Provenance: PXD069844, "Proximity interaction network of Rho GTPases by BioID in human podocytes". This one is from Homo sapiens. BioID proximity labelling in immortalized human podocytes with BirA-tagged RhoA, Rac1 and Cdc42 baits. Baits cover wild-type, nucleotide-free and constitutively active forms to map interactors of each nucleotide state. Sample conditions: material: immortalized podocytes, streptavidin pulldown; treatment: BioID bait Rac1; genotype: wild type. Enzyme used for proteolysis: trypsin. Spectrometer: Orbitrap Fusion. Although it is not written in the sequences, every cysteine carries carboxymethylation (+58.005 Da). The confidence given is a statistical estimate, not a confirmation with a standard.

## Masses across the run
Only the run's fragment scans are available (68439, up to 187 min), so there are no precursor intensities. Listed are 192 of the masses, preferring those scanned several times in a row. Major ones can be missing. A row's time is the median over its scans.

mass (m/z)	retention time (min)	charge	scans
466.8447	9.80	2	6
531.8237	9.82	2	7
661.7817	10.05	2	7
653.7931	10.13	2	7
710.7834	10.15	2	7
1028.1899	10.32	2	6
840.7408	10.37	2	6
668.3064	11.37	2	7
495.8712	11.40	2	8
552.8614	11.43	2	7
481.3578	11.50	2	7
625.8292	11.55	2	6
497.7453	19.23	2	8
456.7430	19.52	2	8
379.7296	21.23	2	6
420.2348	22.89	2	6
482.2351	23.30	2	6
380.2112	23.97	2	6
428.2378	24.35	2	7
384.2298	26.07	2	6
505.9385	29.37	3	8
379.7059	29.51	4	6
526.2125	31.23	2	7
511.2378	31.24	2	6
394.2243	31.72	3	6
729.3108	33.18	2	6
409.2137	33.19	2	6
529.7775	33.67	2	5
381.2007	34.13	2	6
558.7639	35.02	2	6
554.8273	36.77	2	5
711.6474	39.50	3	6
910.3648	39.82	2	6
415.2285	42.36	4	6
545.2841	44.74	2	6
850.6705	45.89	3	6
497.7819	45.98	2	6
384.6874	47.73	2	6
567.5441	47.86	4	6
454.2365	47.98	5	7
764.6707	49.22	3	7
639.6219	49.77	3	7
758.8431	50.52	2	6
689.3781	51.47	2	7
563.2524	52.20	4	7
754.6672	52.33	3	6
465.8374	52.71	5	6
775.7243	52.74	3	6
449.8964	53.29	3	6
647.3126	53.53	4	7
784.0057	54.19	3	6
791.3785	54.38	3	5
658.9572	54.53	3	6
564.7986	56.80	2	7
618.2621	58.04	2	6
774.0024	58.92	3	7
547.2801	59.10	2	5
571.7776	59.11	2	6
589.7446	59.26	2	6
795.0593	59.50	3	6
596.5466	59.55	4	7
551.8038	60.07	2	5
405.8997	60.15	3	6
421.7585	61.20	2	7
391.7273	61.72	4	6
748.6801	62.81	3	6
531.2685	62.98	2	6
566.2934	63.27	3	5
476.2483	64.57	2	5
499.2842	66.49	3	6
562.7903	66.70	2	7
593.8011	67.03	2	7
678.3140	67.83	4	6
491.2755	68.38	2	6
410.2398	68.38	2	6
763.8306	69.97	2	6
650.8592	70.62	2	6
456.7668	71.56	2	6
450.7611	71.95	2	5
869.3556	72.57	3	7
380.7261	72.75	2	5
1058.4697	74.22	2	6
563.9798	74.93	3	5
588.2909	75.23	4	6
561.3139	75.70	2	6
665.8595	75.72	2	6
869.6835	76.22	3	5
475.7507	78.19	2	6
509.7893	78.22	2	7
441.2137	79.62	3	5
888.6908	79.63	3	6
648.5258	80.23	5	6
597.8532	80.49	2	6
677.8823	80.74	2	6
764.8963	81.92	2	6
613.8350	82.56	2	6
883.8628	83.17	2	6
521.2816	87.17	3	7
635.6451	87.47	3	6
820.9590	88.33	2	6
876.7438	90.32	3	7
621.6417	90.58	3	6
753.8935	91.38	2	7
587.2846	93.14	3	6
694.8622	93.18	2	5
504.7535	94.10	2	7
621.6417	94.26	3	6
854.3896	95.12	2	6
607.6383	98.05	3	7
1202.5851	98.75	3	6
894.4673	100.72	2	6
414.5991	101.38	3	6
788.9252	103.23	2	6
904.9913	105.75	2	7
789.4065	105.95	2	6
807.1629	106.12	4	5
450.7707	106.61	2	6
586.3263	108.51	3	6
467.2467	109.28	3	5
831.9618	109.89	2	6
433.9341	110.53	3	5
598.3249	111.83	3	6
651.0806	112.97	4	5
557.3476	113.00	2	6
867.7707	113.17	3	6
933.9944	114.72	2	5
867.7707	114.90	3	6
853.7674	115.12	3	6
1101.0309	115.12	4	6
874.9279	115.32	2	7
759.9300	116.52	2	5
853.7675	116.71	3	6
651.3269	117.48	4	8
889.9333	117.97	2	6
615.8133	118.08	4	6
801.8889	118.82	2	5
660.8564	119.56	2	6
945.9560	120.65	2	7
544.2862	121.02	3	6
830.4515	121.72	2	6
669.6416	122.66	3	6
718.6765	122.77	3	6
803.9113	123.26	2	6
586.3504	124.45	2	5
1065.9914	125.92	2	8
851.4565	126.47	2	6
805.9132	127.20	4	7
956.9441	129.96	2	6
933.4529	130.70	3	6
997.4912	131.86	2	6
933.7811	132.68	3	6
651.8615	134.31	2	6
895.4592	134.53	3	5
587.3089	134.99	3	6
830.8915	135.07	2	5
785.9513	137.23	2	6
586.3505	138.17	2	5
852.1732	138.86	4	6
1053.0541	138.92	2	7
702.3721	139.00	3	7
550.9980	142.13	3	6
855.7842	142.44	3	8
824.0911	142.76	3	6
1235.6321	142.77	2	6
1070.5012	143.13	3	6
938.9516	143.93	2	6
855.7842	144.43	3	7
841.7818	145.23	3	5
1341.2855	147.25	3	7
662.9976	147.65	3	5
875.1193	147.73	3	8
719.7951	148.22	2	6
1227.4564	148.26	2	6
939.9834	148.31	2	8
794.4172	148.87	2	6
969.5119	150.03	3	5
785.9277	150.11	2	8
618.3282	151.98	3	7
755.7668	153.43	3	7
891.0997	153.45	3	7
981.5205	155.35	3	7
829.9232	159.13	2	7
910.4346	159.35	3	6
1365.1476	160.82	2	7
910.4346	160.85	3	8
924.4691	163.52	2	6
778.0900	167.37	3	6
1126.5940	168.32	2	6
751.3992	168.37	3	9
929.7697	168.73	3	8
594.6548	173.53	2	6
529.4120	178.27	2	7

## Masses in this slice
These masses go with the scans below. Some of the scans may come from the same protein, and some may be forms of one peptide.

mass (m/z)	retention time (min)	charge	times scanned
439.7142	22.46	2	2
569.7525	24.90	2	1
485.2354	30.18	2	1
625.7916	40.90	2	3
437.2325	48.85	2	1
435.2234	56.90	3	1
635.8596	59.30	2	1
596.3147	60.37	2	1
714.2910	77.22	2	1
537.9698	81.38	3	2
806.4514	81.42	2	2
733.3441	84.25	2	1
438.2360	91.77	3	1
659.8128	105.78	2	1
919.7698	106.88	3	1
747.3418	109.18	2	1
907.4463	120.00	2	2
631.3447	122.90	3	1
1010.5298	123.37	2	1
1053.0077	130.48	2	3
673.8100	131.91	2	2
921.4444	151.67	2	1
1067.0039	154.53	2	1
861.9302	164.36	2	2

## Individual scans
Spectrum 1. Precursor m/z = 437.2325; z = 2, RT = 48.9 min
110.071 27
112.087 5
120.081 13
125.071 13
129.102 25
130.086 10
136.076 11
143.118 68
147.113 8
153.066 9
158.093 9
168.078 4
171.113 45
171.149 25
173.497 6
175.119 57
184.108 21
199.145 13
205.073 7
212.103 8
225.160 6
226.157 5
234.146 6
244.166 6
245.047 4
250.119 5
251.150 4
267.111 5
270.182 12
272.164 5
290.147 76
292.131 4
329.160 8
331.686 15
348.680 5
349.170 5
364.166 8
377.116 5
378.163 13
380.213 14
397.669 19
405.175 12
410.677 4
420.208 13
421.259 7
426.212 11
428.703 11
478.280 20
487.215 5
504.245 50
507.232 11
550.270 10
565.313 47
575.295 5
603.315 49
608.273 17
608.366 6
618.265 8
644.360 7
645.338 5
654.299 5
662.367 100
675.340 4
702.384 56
Fragment annotation: 175.119 is y(1) | 421.259 is y(3) | 478.280 is y(4) | 565.313 is y(5) | 662.367 is y(6) | 331.686 is y(6)^2 | 380.213 is y(7)^2 | 212.103 is b(2) | 158.093 is y(1)-NH3 | 644.360 is y(6)-H2O | 645.338 is y(6)-NH3 | 292.131 is b(3)-NH3 | 184.108 is a(2) | 112.087 is R-NH3 immonium | 120.081 is F immonium
Match: NPPSGFVR
Match confidence: very high
Protein: Rho-associated protein kinase 1 (ROCK1, Q13464)

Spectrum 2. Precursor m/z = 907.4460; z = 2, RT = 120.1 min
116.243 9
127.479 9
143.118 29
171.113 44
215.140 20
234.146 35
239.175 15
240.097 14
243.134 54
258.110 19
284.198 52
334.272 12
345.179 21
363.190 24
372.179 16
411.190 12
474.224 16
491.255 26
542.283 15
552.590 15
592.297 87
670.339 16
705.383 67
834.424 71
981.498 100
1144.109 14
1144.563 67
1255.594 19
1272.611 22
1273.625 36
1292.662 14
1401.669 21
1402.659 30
Fragment annotation: 234.146 is y(2) | 363.190 is y(3) | 491.255 is y(4) | 592.297 is y(5) | 705.383 is y(6) | 834.424 is y(7) | 981.498 is y(8) | 1144.563 is y(9) | 1272.611 is y(10) | 1401.669 is y(11) | 171.113 is b(2) | 284.198 is b(3) | 542.283 is b(5) | 670.339 is b(6) | 345.179 is y(3)-H2O | 474.224 is y(4)-NH3 | 1255.594 is y(10)-NH3 | 143.118 is a(2) | 215.140 is internal LT | 240.097 is internal EQ-H2O | 243.134 is internal LE | 258.110 is internal EQ | 372.179 is internal LEE
Match: GLLEEQYFELTQESK
Match confidence: very high
Protein: Rho-associated protein kinase 1 (ROCK1, Q13464)

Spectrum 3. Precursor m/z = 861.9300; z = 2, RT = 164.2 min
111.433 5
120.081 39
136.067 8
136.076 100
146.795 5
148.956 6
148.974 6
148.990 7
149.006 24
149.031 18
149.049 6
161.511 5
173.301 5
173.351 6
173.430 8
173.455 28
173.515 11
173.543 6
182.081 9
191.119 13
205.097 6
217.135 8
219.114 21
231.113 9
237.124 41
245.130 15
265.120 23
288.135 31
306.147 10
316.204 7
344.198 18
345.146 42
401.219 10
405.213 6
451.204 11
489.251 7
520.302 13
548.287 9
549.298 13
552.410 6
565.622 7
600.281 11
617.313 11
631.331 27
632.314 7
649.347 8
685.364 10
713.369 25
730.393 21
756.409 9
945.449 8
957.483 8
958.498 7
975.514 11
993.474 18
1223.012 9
Fragment annotation: 182.081 is y(1) | 345.146 is y(2) | 993.474 is y(8) | 219.114 is b(2) | 489.251 is b(5) | 617.313 is b(6) | 730.393 is b(7) | 600.281 is b(6)-NH3 | 713.369 is b(7)-NH3 | 957.483 is b(9)-NH3 | 191.119 is a(2) | 288.135 is internal GFT-H2O | 306.147 is internal GFT | 344.198 is internal PFV | 401.219 is internal PFVG | 405.213 is internal VGFT | 548.287 is internal PFVGF | 120.081 is F immonium | 136.076 is Y immonium
Match: AFVGNQLPFVGFTYY
Match confidence: high
Protein: Rho-associated protein kinase 1 (ROCK1, Q13464)

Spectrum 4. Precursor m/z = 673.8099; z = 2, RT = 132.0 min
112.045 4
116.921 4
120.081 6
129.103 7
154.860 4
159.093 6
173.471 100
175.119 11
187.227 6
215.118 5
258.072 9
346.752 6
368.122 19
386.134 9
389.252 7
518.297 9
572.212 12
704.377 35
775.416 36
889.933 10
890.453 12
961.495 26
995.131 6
Fragment annotation: 175.119 is y(1) | 389.252 is y(3) | 518.297 is y(4) | 704.377 is y(5) | 775.416 is y(6) | 961.495 is y(7) | 258.072 is b(2) | 386.134 is b(3) | 572.212 is b(4) | 368.122 is b(3)-H2O | 159.093 is W immonium
Match: (fo)-NDQWAWETLR
Match confidence: high
Protein: Rho-associated protein kinase 1 (ROCK1, Q13464)

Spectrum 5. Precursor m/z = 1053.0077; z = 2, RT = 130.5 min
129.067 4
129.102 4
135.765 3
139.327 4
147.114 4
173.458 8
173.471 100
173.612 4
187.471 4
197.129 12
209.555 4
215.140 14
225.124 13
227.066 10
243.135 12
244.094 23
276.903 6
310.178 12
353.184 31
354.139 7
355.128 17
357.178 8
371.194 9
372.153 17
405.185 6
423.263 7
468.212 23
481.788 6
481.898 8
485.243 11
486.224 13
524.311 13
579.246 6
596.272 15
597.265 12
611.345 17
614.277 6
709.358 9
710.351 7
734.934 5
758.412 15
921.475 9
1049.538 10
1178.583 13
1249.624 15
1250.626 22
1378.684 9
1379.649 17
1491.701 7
Fragment annotation: 147.114 is y(1) | 310.178 is y(2) | 423.263 is y(3) | 524.311 is y(4) | 611.345 is y(5) | 758.412 is y(6) | 921.475 is y(7) | 1049.538 is y(8) | 1178.583 is y(9) | 1249.624 is y(10) | 243.135 is b(2) | 371.194 is b(3) | 486.224 is b(4) | 614.277 is b(5) | 129.102 is y(1)-H2O | 225.124 is b(2)-H2O | 353.184 is b(3)-H2O | 468.212 is b(4)-H2O | 596.272 is b(5)-H2O | 709.358 is b(6)-H2O | 215.140 is a(2) | 244.094 is internal QD | 357.178 is internal LQD | 372.153 is internal QDQ | 1250.626 is y(10) isotope
Match: ELQDQLEAEQYFSTLYK
Match confidence: very high
Protein: Rho-associated protein kinase 1 (ROCK1, Q13464) (or a close relative)

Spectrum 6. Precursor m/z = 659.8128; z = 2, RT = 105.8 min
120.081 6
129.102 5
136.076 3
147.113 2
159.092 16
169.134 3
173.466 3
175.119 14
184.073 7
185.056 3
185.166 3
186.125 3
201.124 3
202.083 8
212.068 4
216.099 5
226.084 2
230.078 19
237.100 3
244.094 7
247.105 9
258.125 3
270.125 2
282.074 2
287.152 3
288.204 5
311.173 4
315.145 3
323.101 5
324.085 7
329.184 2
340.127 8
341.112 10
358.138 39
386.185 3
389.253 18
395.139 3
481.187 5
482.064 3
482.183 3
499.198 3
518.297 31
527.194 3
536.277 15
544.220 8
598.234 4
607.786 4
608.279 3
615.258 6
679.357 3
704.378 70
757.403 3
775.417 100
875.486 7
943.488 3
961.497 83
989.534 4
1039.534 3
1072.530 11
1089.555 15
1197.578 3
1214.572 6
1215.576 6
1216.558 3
Compared with scan 4, the neutral mass is about 27.99 Da lighter. The peaks in common include scan 4's y(1), y(3), y(4), y(5), y(6) and y(7). Shifted by that mass: that scan's b(2) to 230.078, b(3) to 358.138, b(4) to 544.220.
Fragment annotation: 175.119 is y(1) | 288.204 is y(2) | 389.253 is y(3) | 518.297 is y(4) | 704.378 is y(5) | 775.417 is y(6) | 961.497 is y(7) | 1089.555 is y(8) | 230.078 is b(2) | 358.138 is b(3) | 544.220 is b(4) | 615.258 is b(5) | 757.403 is y(6)-H2O | 943.488 is y(7)-H2O | 1072.530 is y(8)-NH3 | 536.277 is y(8)-H2O^2 | 212.068 is b(2)-H2O | 340.127 is b(3)-H2O | 341.112 is b(3)-NH3 | 527.194 is b(4)-NH3 | 598.234 is b(5)-NH3 | 202.083 is a(2) | 244.094 is internal DQ | 258.125 is internal WA | 287.152 is internal QW-CO | 315.145 is internal QW | 386.185 is internal QWA | 159.092 is W immonium
Match: NDQWAWETLR
Match confidence: very high
Protein: Rho-associated protein kinase 1 (ROCK1, Q13464)
Likely interfering peptide: NTLNPVWQAFK/2 at m/z 659.35, with 147.113 is y(1) | 216.099 is b(2) | 329.184 is b(3) | 679.357 is y(5) | 875.486 is y(7) | 989.534 is y(8)

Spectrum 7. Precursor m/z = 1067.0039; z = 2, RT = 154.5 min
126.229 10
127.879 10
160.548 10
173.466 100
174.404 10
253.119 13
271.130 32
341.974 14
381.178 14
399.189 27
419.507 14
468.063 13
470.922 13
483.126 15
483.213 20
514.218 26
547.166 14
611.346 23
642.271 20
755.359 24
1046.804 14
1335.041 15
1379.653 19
Fragment annotation: 611.346 is y(5) | 271.130 is b(2) | 399.189 is b(3) | 514.218 is b(4) | 642.271 is b(5) | 755.359 is b(6) | 253.119 is b(2)-H2O | 381.178 is b(3)-H2O
Match: (fo)-ELQDQLEAEQYFSTLYK
Match confidence: low
Protein: Rho-associated protein kinase 1 (ROCK1, Q13464) (or a close relative), if the peptide is right

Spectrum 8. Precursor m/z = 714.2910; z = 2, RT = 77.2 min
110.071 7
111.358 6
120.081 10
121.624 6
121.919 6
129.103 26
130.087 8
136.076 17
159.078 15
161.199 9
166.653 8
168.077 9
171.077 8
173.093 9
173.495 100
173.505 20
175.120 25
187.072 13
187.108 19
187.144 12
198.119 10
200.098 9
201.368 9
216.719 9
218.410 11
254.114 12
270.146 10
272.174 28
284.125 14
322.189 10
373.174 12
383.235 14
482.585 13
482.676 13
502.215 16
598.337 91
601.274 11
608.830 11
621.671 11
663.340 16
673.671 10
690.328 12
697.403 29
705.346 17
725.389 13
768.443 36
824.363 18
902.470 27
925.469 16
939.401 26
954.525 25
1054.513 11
Fragment annotation: 175.120 is y(1) | 272.174 is y(2) | 663.340 is y(5) | 824.363 is y(6) | 939.401 is y(7) | 187.072 is b(2) | 159.078 is a(2) | 136.076 is Y immonium
Match: DASSQDCYDIPR
Match confidence: very high
Protein: GRB2-associated-binding protein 1 (GAB1, Q13480)

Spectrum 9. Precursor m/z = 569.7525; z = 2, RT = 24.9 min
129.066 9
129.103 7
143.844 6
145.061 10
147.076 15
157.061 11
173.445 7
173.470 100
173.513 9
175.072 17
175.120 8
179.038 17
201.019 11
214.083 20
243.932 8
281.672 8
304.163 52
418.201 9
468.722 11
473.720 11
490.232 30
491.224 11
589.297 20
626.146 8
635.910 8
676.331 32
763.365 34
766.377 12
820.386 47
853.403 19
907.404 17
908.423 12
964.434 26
Fragment annotation: 175.120 is y(1) | 304.163 is y(2) | 490.232 is y(4) | 589.297 is y(5) | 676.331 is y(6) | 763.365 is y(7) | 820.386 is y(8) | 964.434 is y(10) | 175.072 is b(2) | 473.720 is y(10)-H2O^2 | 157.061 is b(2)-H2O | 214.083 is b(3)-H2O | 147.076 is a(2) | 145.061 is internal SG
Match: SSGSGSSVADER
Match confidence: very high
Protein: GRB2-associated-binding protein 1 (GAB1, Q13480)

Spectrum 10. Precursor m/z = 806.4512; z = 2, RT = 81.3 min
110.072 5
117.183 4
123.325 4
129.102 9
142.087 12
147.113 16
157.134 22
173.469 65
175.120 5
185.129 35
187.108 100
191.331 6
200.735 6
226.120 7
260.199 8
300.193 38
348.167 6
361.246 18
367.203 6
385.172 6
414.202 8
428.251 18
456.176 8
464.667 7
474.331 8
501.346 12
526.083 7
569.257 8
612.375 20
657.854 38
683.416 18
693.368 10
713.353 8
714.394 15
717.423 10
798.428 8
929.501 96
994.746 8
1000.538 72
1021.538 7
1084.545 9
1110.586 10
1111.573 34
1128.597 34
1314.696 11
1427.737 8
Fragment annotation: 147.113 is y(1) | 260.199 is y(2) | 1000.538 is y(9) | 1314.696 is y(12) | 657.854 is y(12)^2 | 714.394 is y(13)^2 | 185.129 is b(2) | 612.375 is b(6) | 129.102 is y(1)-H2O | 428.251 is y(4)-H2O | 157.134 is a(2)
Match: LAIEKGEQPISADLK
Match confidence: high
Protein: Son of sevenless homolog 2 (SOS2, Q07890)

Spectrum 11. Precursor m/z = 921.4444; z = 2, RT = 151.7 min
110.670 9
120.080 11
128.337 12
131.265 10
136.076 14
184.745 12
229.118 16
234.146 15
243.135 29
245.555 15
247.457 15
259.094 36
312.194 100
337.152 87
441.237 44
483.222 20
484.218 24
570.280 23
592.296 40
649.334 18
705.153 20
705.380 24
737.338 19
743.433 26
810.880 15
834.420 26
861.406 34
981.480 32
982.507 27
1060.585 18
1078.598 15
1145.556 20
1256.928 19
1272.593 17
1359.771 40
Relative to scan 2, this peptide measures about 28.00 Da heavier. Shared peaks include scan 2's y(2), y(5), y(6), y(7) and y(8). Moved by the same mass: that scan's b(3) to 312.194, b(5) to 570.280.
Fragment annotation: 234.146 is y(2) | 592.296 is y(5) | 705.380 is y(6) | 834.420 is y(7) | 981.480 is y(8) | 312.194 is b(3) | 441.237 is b(4) | 570.280 is b(5) | 861.406 is b(7) | 243.135 is internal LE | 259.094 is internal EE | 120.080 is F immonium | 136.076 is Y immonium
Match: (fo)-GLLEEQYFELTQESK
Match confidence: high
Protein: Rho-associated protein kinase 1 (ROCK1, Q13464)

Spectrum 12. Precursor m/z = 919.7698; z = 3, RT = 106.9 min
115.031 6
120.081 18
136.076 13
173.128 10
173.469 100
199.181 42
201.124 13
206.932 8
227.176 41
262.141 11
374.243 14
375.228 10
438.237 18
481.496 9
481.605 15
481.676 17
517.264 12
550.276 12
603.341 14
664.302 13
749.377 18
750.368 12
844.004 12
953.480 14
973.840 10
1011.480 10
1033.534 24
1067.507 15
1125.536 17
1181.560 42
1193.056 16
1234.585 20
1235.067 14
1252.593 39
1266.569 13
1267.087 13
Fragment annotation: 262.141 is y(2) | 375.228 is y(3) | 603.341 is y(5) | 1033.534 is y(9) | 517.264 is y(9)^2 | 1234.585 is y(11) | 227.176 is b(2) | 374.243 is b(3) | 1125.536 is b(19)-H2O^2 | 199.181 is a(2) | 120.081 is F immonium | 136.076 is Y immonium
Match: ILFYNDEQDKEQSNPSM(ox)VLDIDK
Match confidence: high
Protein: Rho-associated protein kinase 1 (ROCK1, Q13464)
Likely interfering peptide: SISISVAGGGGGFGAAGGFGGR/2 at m/z 919.96, with 201.124 is b(2) | 550.276 is y(6) | 749.377 is y(9) | 1067.507 is y(13) | 1252.593 is y(16)

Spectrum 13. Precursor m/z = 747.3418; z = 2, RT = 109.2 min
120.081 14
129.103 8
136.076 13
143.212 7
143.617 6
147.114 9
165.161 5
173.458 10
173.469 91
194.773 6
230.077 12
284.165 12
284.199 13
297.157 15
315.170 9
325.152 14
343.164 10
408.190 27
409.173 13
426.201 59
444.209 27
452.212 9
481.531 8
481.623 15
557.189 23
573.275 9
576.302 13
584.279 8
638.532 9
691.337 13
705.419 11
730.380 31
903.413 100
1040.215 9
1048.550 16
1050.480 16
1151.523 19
Fragment annotation: 147.114 is y(1) | 576.302 is y(5) | 691.337 is y(6) | 903.413 is y(8) | 452.212 is y(8)^2 | 1050.480 is y(9) | 1151.523 is y(10) | 230.077 is b(2) | 343.164 is b(3) | 444.209 is b(4) | 129.103 is y(1)-H2O | 325.152 is b(3)-H2O | 426.201 is b(4)-H2O | 573.275 is b(5)-H2O | 315.170 is a(3) | 557.189 is internal PDDND | 120.081 is F immonium
Match: (fo)-NSLTFPDDNDISK
Match confidence: moderate
Also possible: NS(fo)LTFPDDNDISK (very low)
Protein: Rho-associated protein kinase 1 (ROCK1, Q13464)

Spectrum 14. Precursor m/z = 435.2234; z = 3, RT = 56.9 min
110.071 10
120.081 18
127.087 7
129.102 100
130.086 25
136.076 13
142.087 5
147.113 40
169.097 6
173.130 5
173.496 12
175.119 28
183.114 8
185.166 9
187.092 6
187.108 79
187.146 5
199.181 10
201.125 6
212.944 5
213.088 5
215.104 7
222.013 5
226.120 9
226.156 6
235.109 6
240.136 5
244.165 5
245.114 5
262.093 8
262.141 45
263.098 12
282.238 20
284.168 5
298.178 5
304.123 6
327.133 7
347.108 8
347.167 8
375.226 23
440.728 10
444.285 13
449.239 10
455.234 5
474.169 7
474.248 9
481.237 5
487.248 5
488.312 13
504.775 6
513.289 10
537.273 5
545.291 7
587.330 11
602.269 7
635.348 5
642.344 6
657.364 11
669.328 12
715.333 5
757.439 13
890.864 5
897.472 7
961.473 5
Fragment annotation: 147.113 is y(1) | 262.141 is y(2) | 375.226 is y(3) | 488.312 is y(4) | 635.348 is y(5) | 961.473 is y(8) | 481.237 is y(8)^2 | 545.291 is y(9)^2 | 215.104 is b(2) | 669.328 is b(6) | 129.102 is y(1)-H2O | 130.086 is y(1)-NH3 | 245.114 is y(2)-NH3 | 897.472 is y(8)-CH4SO | 449.239 is y(8)-CH4SO^2 | 513.289 is y(9)-CH4SO^2 | 537.273 is b(5)-H2O | 187.108 is a(2) | 327.133 is internal PDN | 474.169 is internal PDNM(ox)
Match: DVKPDNM(ox)LLDK
Match confidence: very high
Protein: Rho-associated protein kinase 1 (ROCK1, Q13464) (or a close relative)

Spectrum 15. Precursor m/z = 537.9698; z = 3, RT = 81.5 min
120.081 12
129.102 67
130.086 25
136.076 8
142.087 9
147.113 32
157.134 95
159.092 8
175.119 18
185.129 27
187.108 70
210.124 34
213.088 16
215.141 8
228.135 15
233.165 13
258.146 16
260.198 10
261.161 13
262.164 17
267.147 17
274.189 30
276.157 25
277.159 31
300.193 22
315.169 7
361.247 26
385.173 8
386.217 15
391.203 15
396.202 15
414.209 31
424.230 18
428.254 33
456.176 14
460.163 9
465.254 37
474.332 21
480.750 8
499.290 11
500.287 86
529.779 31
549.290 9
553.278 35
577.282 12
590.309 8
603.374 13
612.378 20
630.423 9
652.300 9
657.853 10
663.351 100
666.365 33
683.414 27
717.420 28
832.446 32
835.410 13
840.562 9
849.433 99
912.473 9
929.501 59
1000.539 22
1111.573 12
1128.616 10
The same neutral mass as scan 10, in a different charge state and at about the same time. Recurring here: that scan's b(2), b(6), y(1), y(2), y(9) and y(12)^2.
Fragment annotation: 147.113 is y(1) | 260.198 is y(2) | 267.147 is y(5)^2 | 1000.539 is y(9) | 657.853 is y(12)^2 | 185.129 is b(2) | 612.378 is b(6) | 129.102 is y(1)-H2O | 130.086 is y(1)-NH3 | 428.254 is y(4)-H2O | 258.146 is y(5)-H2O^2 | 157.134 is a(2)
Match: LAIEKGEQPISADLK
Match confidence: high
Protein: Son of sevenless homolog 2 (SOS2, Q07890)

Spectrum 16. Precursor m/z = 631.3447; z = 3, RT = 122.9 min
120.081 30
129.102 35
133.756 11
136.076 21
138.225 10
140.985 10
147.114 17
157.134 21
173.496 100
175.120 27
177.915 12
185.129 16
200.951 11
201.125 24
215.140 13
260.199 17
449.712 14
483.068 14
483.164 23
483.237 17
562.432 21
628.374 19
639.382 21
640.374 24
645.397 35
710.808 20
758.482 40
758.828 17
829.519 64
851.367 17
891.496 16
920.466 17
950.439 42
Fragment annotation: 147.114 is y(1) | 260.199 is y(2) | 645.397 is y(6) | 758.482 is y(7) | 829.519 is y(8) | 851.367 is b(7) | 950.439 is b(8) | 129.102 is y(1)-H2O | 215.140 is y(4)-NH3^2 | 628.374 is y(6)-NH3 | 120.081 is F immonium
Match: LKDFGECVIALQASVIK
Match confidence: high
Protein: Tyrosine-protein kinase BAZ1B (BAZ1B, Q9UIG0)

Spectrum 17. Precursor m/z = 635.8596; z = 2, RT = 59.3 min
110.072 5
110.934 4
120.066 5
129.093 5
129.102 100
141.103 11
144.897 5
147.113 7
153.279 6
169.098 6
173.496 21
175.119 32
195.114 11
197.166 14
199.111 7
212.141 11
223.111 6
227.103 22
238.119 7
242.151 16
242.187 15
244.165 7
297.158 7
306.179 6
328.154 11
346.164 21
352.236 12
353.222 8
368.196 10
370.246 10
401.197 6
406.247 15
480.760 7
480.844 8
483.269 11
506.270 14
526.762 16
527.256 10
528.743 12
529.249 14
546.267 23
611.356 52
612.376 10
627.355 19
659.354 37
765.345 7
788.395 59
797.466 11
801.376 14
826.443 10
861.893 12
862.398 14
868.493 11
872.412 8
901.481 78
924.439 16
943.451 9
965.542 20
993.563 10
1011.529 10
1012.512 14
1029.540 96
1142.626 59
Fragment annotation: 175.119 is y(1) | 546.267 is y(4) | 659.354 is y(5) | 788.395 is y(6) | 901.481 is y(7) | 1029.540 is y(8) | 1142.626 is y(9) | 242.187 is b(2) | 370.246 is b(3) | 612.376 is b(5) | 1011.529 is y(8)-H2O | 1012.512 is y(8)-NH3 | 506.270 is y(8)-H2O^2 | 352.236 is b(3)-H2O | 353.222 is b(3)-NH3 | 627.355 is parent-NH3^2 | 242.151 is internal LQ
Match: KLQLELNQER
Match confidence: very high
Protein: Rho-associated protein kinase 1 (ROCK1, Q13464)

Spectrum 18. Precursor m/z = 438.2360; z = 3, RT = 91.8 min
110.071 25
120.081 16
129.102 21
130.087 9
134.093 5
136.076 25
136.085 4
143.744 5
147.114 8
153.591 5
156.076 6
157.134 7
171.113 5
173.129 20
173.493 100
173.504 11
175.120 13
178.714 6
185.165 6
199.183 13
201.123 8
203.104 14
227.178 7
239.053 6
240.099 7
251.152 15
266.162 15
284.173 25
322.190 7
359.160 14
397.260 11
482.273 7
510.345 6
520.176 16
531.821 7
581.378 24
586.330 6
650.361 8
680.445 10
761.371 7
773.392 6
Fragment annotation: 147.114 is y(1) | 284.173 is y(2) | 397.260 is y(3) | 510.345 is y(4) | 581.378 is y(5) | 680.445 is y(6) | 359.160 is b(3) | 520.176 is b(4) | 129.102 is y(1)-H2O | 130.087 is y(1)-NH3 | 266.162 is y(2)-H2O | 203.104 is a(2) | 110.071 is H immonium
Match: TEQCLVALLHK
Match confidence: very high
Protein: Tyrosine-protein kinase BAZ1B (BAZ1B, Q9UIG0)

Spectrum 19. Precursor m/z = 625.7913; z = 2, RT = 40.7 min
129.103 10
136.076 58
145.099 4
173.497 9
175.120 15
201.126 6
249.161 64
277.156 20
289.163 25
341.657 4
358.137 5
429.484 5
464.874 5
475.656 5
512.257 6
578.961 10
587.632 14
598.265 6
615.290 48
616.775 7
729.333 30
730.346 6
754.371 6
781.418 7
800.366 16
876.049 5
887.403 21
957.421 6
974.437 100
Fragment annotation: 175.120 is y(1) | 289.163 is y(2) | 615.290 is y(5) | 729.333 is y(6) | 800.366 is y(7) | 887.403 is y(8) | 974.437 is y(9) | 277.156 is b(2) | 598.265 is y(5)-NH3 | 957.421 is y(9)-NH3 | 249.161 is a(2) | 201.126 is internal LS | 136.076 is Y immonium
Match: YLSSANPNDNR
Match confidence: very high
Protein: Rho-associated protein kinase 1 (ROCK1, Q13464)

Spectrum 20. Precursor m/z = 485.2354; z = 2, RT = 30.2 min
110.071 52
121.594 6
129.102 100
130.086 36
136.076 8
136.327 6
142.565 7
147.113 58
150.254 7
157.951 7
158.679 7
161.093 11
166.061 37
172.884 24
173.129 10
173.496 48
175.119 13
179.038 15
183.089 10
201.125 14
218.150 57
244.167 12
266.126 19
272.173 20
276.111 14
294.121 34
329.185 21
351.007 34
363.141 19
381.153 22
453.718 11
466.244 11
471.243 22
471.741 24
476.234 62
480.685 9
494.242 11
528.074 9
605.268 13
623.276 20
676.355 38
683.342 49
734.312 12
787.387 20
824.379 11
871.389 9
Fragment annotation: 147.113 is y(1) | 218.150 is y(2) | 476.234 is y(4) | 676.355 is y(6) | 166.061 is b(1) | 294.121 is b(2) | 381.153 is b(3) | 494.242 is b(4) | 623.276 is b(5) | 129.102 is y(1)-H2O | 130.086 is y(1)-NH3 | 201.125 is y(2)-NH3 | 329.185 is y(3)-H2O | 787.387 is y(7)-NH3 | 276.111 is b(2)-H2O | 363.141 is b(3)-H2O | 605.268 is b(5)-H2O | 734.312 is b(6)-H2O | 266.126 is a(2) | 466.244 is a(4) | 110.071 is H immonium
Match: (fo)-HQSIEEAK
Match confidence: high
Protein: Rho-associated protein kinase 1 (ROCK1, Q13464)

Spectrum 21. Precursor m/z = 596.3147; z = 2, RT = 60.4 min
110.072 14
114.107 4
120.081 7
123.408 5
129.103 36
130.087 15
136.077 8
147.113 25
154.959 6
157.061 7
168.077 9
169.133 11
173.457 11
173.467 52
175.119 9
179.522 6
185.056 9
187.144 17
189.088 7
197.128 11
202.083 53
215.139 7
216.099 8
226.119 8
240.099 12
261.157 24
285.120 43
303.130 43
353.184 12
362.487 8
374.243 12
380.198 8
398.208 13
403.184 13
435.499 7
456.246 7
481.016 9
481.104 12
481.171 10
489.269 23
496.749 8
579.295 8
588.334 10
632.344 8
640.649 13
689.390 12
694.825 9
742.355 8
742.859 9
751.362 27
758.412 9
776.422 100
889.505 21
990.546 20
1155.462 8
Fragment annotation: 147.113 is y(1) | 261.157 is y(2) | 374.243 is y(3) | 489.269 is y(4) | 588.334 is y(5) | 689.390 is y(6) | 776.422 is y(7) | 889.505 is y(8) | 990.546 is y(9) | 202.083 is b(2) | 303.130 is b(3) | 129.103 is y(1)-H2O | 130.087 is y(1)-NH3 | 758.412 is y(7)-H2O | 380.198 is y(7)-NH3^2 | 185.056 is b(2)-NH3 | 285.120 is b(3)-H2O | 398.208 is b(4)-H2O | 187.144 is internal TI-CO | 189.088 is internal ST | 197.128 is internal TI-H2O | 215.139 is internal TI | 216.099 is internal NT | 403.184 is internal STVD
Match: SNTISTVDLNK
Match confidence: very high
Protein: GRB2-associated-binding protein 1 (GAB1, Q13480)

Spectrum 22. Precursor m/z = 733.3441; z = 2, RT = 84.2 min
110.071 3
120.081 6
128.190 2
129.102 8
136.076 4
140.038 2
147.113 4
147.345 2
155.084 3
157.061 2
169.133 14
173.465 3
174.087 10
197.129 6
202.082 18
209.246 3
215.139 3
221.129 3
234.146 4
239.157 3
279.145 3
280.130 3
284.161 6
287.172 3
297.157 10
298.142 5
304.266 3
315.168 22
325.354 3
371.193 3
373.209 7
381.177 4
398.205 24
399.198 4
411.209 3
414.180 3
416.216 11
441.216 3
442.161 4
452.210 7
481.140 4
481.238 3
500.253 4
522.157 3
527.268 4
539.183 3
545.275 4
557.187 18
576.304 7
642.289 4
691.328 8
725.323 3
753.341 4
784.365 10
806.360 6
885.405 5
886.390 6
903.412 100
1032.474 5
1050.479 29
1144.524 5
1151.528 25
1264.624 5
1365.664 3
Fragment annotation: 147.113 is y(1) | 234.146 is y(2) | 576.304 is y(5) | 691.328 is y(6) | 806.360 is y(7) | 903.412 is y(8) | 452.210 is y(8)^2 | 1050.479 is y(9) | 1151.528 is y(10) | 1264.624 is y(11) | 202.082 is b(2) | 315.168 is b(3) | 416.216 is b(4) | 129.102 is y(1)-H2O | 885.405 is y(8)-H2O | 886.390 is y(8)-NH3 | 1032.474 is y(9)-H2O | 297.157 is b(3)-H2O | 298.142 is b(3)-NH3 | 398.205 is b(4)-H2O | 545.275 is b(5)-H2O | 174.087 is a(2) | 287.172 is a(3) | 197.129 is internal LT-H2O | 215.139 is internal LT | 442.161 is internal PDDN | 557.187 is internal PDDND | 120.081 is F immonium
Match: NSLTFPDDNDISK
Match confidence: very high
Protein: Rho-associated protein kinase 1 (ROCK1, Q13464)

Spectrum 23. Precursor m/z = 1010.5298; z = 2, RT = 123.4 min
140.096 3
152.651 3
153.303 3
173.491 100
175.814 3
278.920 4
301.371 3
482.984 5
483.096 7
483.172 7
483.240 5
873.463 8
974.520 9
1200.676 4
Fragment annotation: 873.463 is y(9) | 974.520 is y(10) | 1200.676 is y(12)
Match: ESLETLM(ox)LITPADSGSVLK
Match confidence: low
Protein: Band 4.1-like protein 5 (EPB41L5, Q9HCM4), if the peptide is right

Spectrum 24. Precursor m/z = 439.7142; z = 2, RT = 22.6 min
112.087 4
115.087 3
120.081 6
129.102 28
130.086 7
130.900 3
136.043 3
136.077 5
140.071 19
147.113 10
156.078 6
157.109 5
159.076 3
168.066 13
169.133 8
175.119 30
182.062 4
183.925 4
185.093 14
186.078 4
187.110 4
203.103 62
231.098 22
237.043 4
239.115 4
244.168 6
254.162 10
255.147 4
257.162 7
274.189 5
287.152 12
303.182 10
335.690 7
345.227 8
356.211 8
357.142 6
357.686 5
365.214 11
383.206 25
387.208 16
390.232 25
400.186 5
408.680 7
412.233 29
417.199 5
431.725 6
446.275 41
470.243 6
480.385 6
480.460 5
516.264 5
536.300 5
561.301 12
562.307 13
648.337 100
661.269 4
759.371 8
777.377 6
Fragment annotation: 175.119 is y(1) | 274.189 is y(2) | 345.227 is y(3) | 446.275 is y(4) | 561.301 is y(5) | 648.337 is y(6) | 777.377 is y(7) | 231.098 is b(2) | 157.109 is y(1)-H2O | 257.162 is y(2)-NH3 | 759.371 is y(7)-H2O | 203.103 is a(2) | 112.087 is R-NH3 immonium
Match: TESDTAVR
Match confidence: very high
Protein: Rho-associated protein kinase 1 (ROCK1, Q13464)

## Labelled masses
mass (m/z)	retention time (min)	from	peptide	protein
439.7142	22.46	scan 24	TESDTAVR	ROCK1
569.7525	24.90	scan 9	SSGSGSSVADER	GAB1
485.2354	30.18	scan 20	(fo)-HQSIEEAK	ROCK1
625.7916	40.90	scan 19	YLSSANPNDNR	ROCK1
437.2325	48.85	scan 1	NPPSGFVR	ROCK1
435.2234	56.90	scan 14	DVKPDNM(ox)LLDK	ROCK1 (or a close relative)
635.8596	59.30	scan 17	KLQLELNQER	ROCK1
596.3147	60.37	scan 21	SNTISTVDLNK	GAB1
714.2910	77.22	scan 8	DASSQDCYDIPR	GAB1
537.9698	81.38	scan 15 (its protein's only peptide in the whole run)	LAIEKGEQPISADLK	SOS2 (rests on one peptide)
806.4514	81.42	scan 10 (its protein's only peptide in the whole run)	LAIEKGEQPISADLK	SOS2 (rests on one peptide)
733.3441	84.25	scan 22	NSLTFPDDNDISK	ROCK1
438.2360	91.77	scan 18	TEQCLVALLHK	BAZ1B
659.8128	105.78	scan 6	NDQWAWETLR	ROCK1
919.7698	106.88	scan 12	ILFYNDEQDKEQSNPSM(ox)VLDIDK	ROCK1
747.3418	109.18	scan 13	(fo)-NSLTFPDDNDISK (site uncertain)	ROCK1
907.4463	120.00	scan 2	GLLEEQYFELTQESK	ROCK1
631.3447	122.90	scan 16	LKDFGECVIALQASVIK	BAZ1B
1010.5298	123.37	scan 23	ESLETLM(ox)LITPADSGSVLK (uncertain)	EPB41L5, if the peptide is right
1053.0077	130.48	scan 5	ELQDQLEAEQYFSTLYK	ROCK1 (or a close relative)
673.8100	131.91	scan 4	(fo)-NDQWAWETLR	ROCK1
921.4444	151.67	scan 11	(fo)-GLLEEQYFELTQESK	ROCK1
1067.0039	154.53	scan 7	(fo)-ELQDQLEAEQYFSTLYK (only a guess)	ROCK1 (or a close relative), if the peptide is right
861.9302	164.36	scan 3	AFVGNQLPFVGFTYY	ROCK1

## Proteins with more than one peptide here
- Scans 1, 2, 3, 4, 5, 6, 11, 12, 13, 14, 17, 19, 20, 22 and 24: 12 peptides of Rho-associated protein kinase 1 (ROCK1, Q13464). These scans cover residues 198-208, 295-307, 340-349, 386-400, 405-415, 556-563, 702-709, 841-857, 907-921, 1036-1045, 1150-1172 and 1319-1326 of its 1354 residues. 2 of the peptides could also come from a close relative. Scan 7 may belong here too.
- Scans 8, 9 and 21: 3 peptides of GRB2-associated-binding protein 1 (GAB1, Q13480). These scans cover residues 385-395, 399-410 and 645-656 of its 694 residues.
- Scans 16 and 18: 2 peptides of Tyrosine-protein kinase BAZ1B (BAZ1B, Q9UIG0). These scans cover residues 1090-1106 and 1432-1442 of its 1483 residues.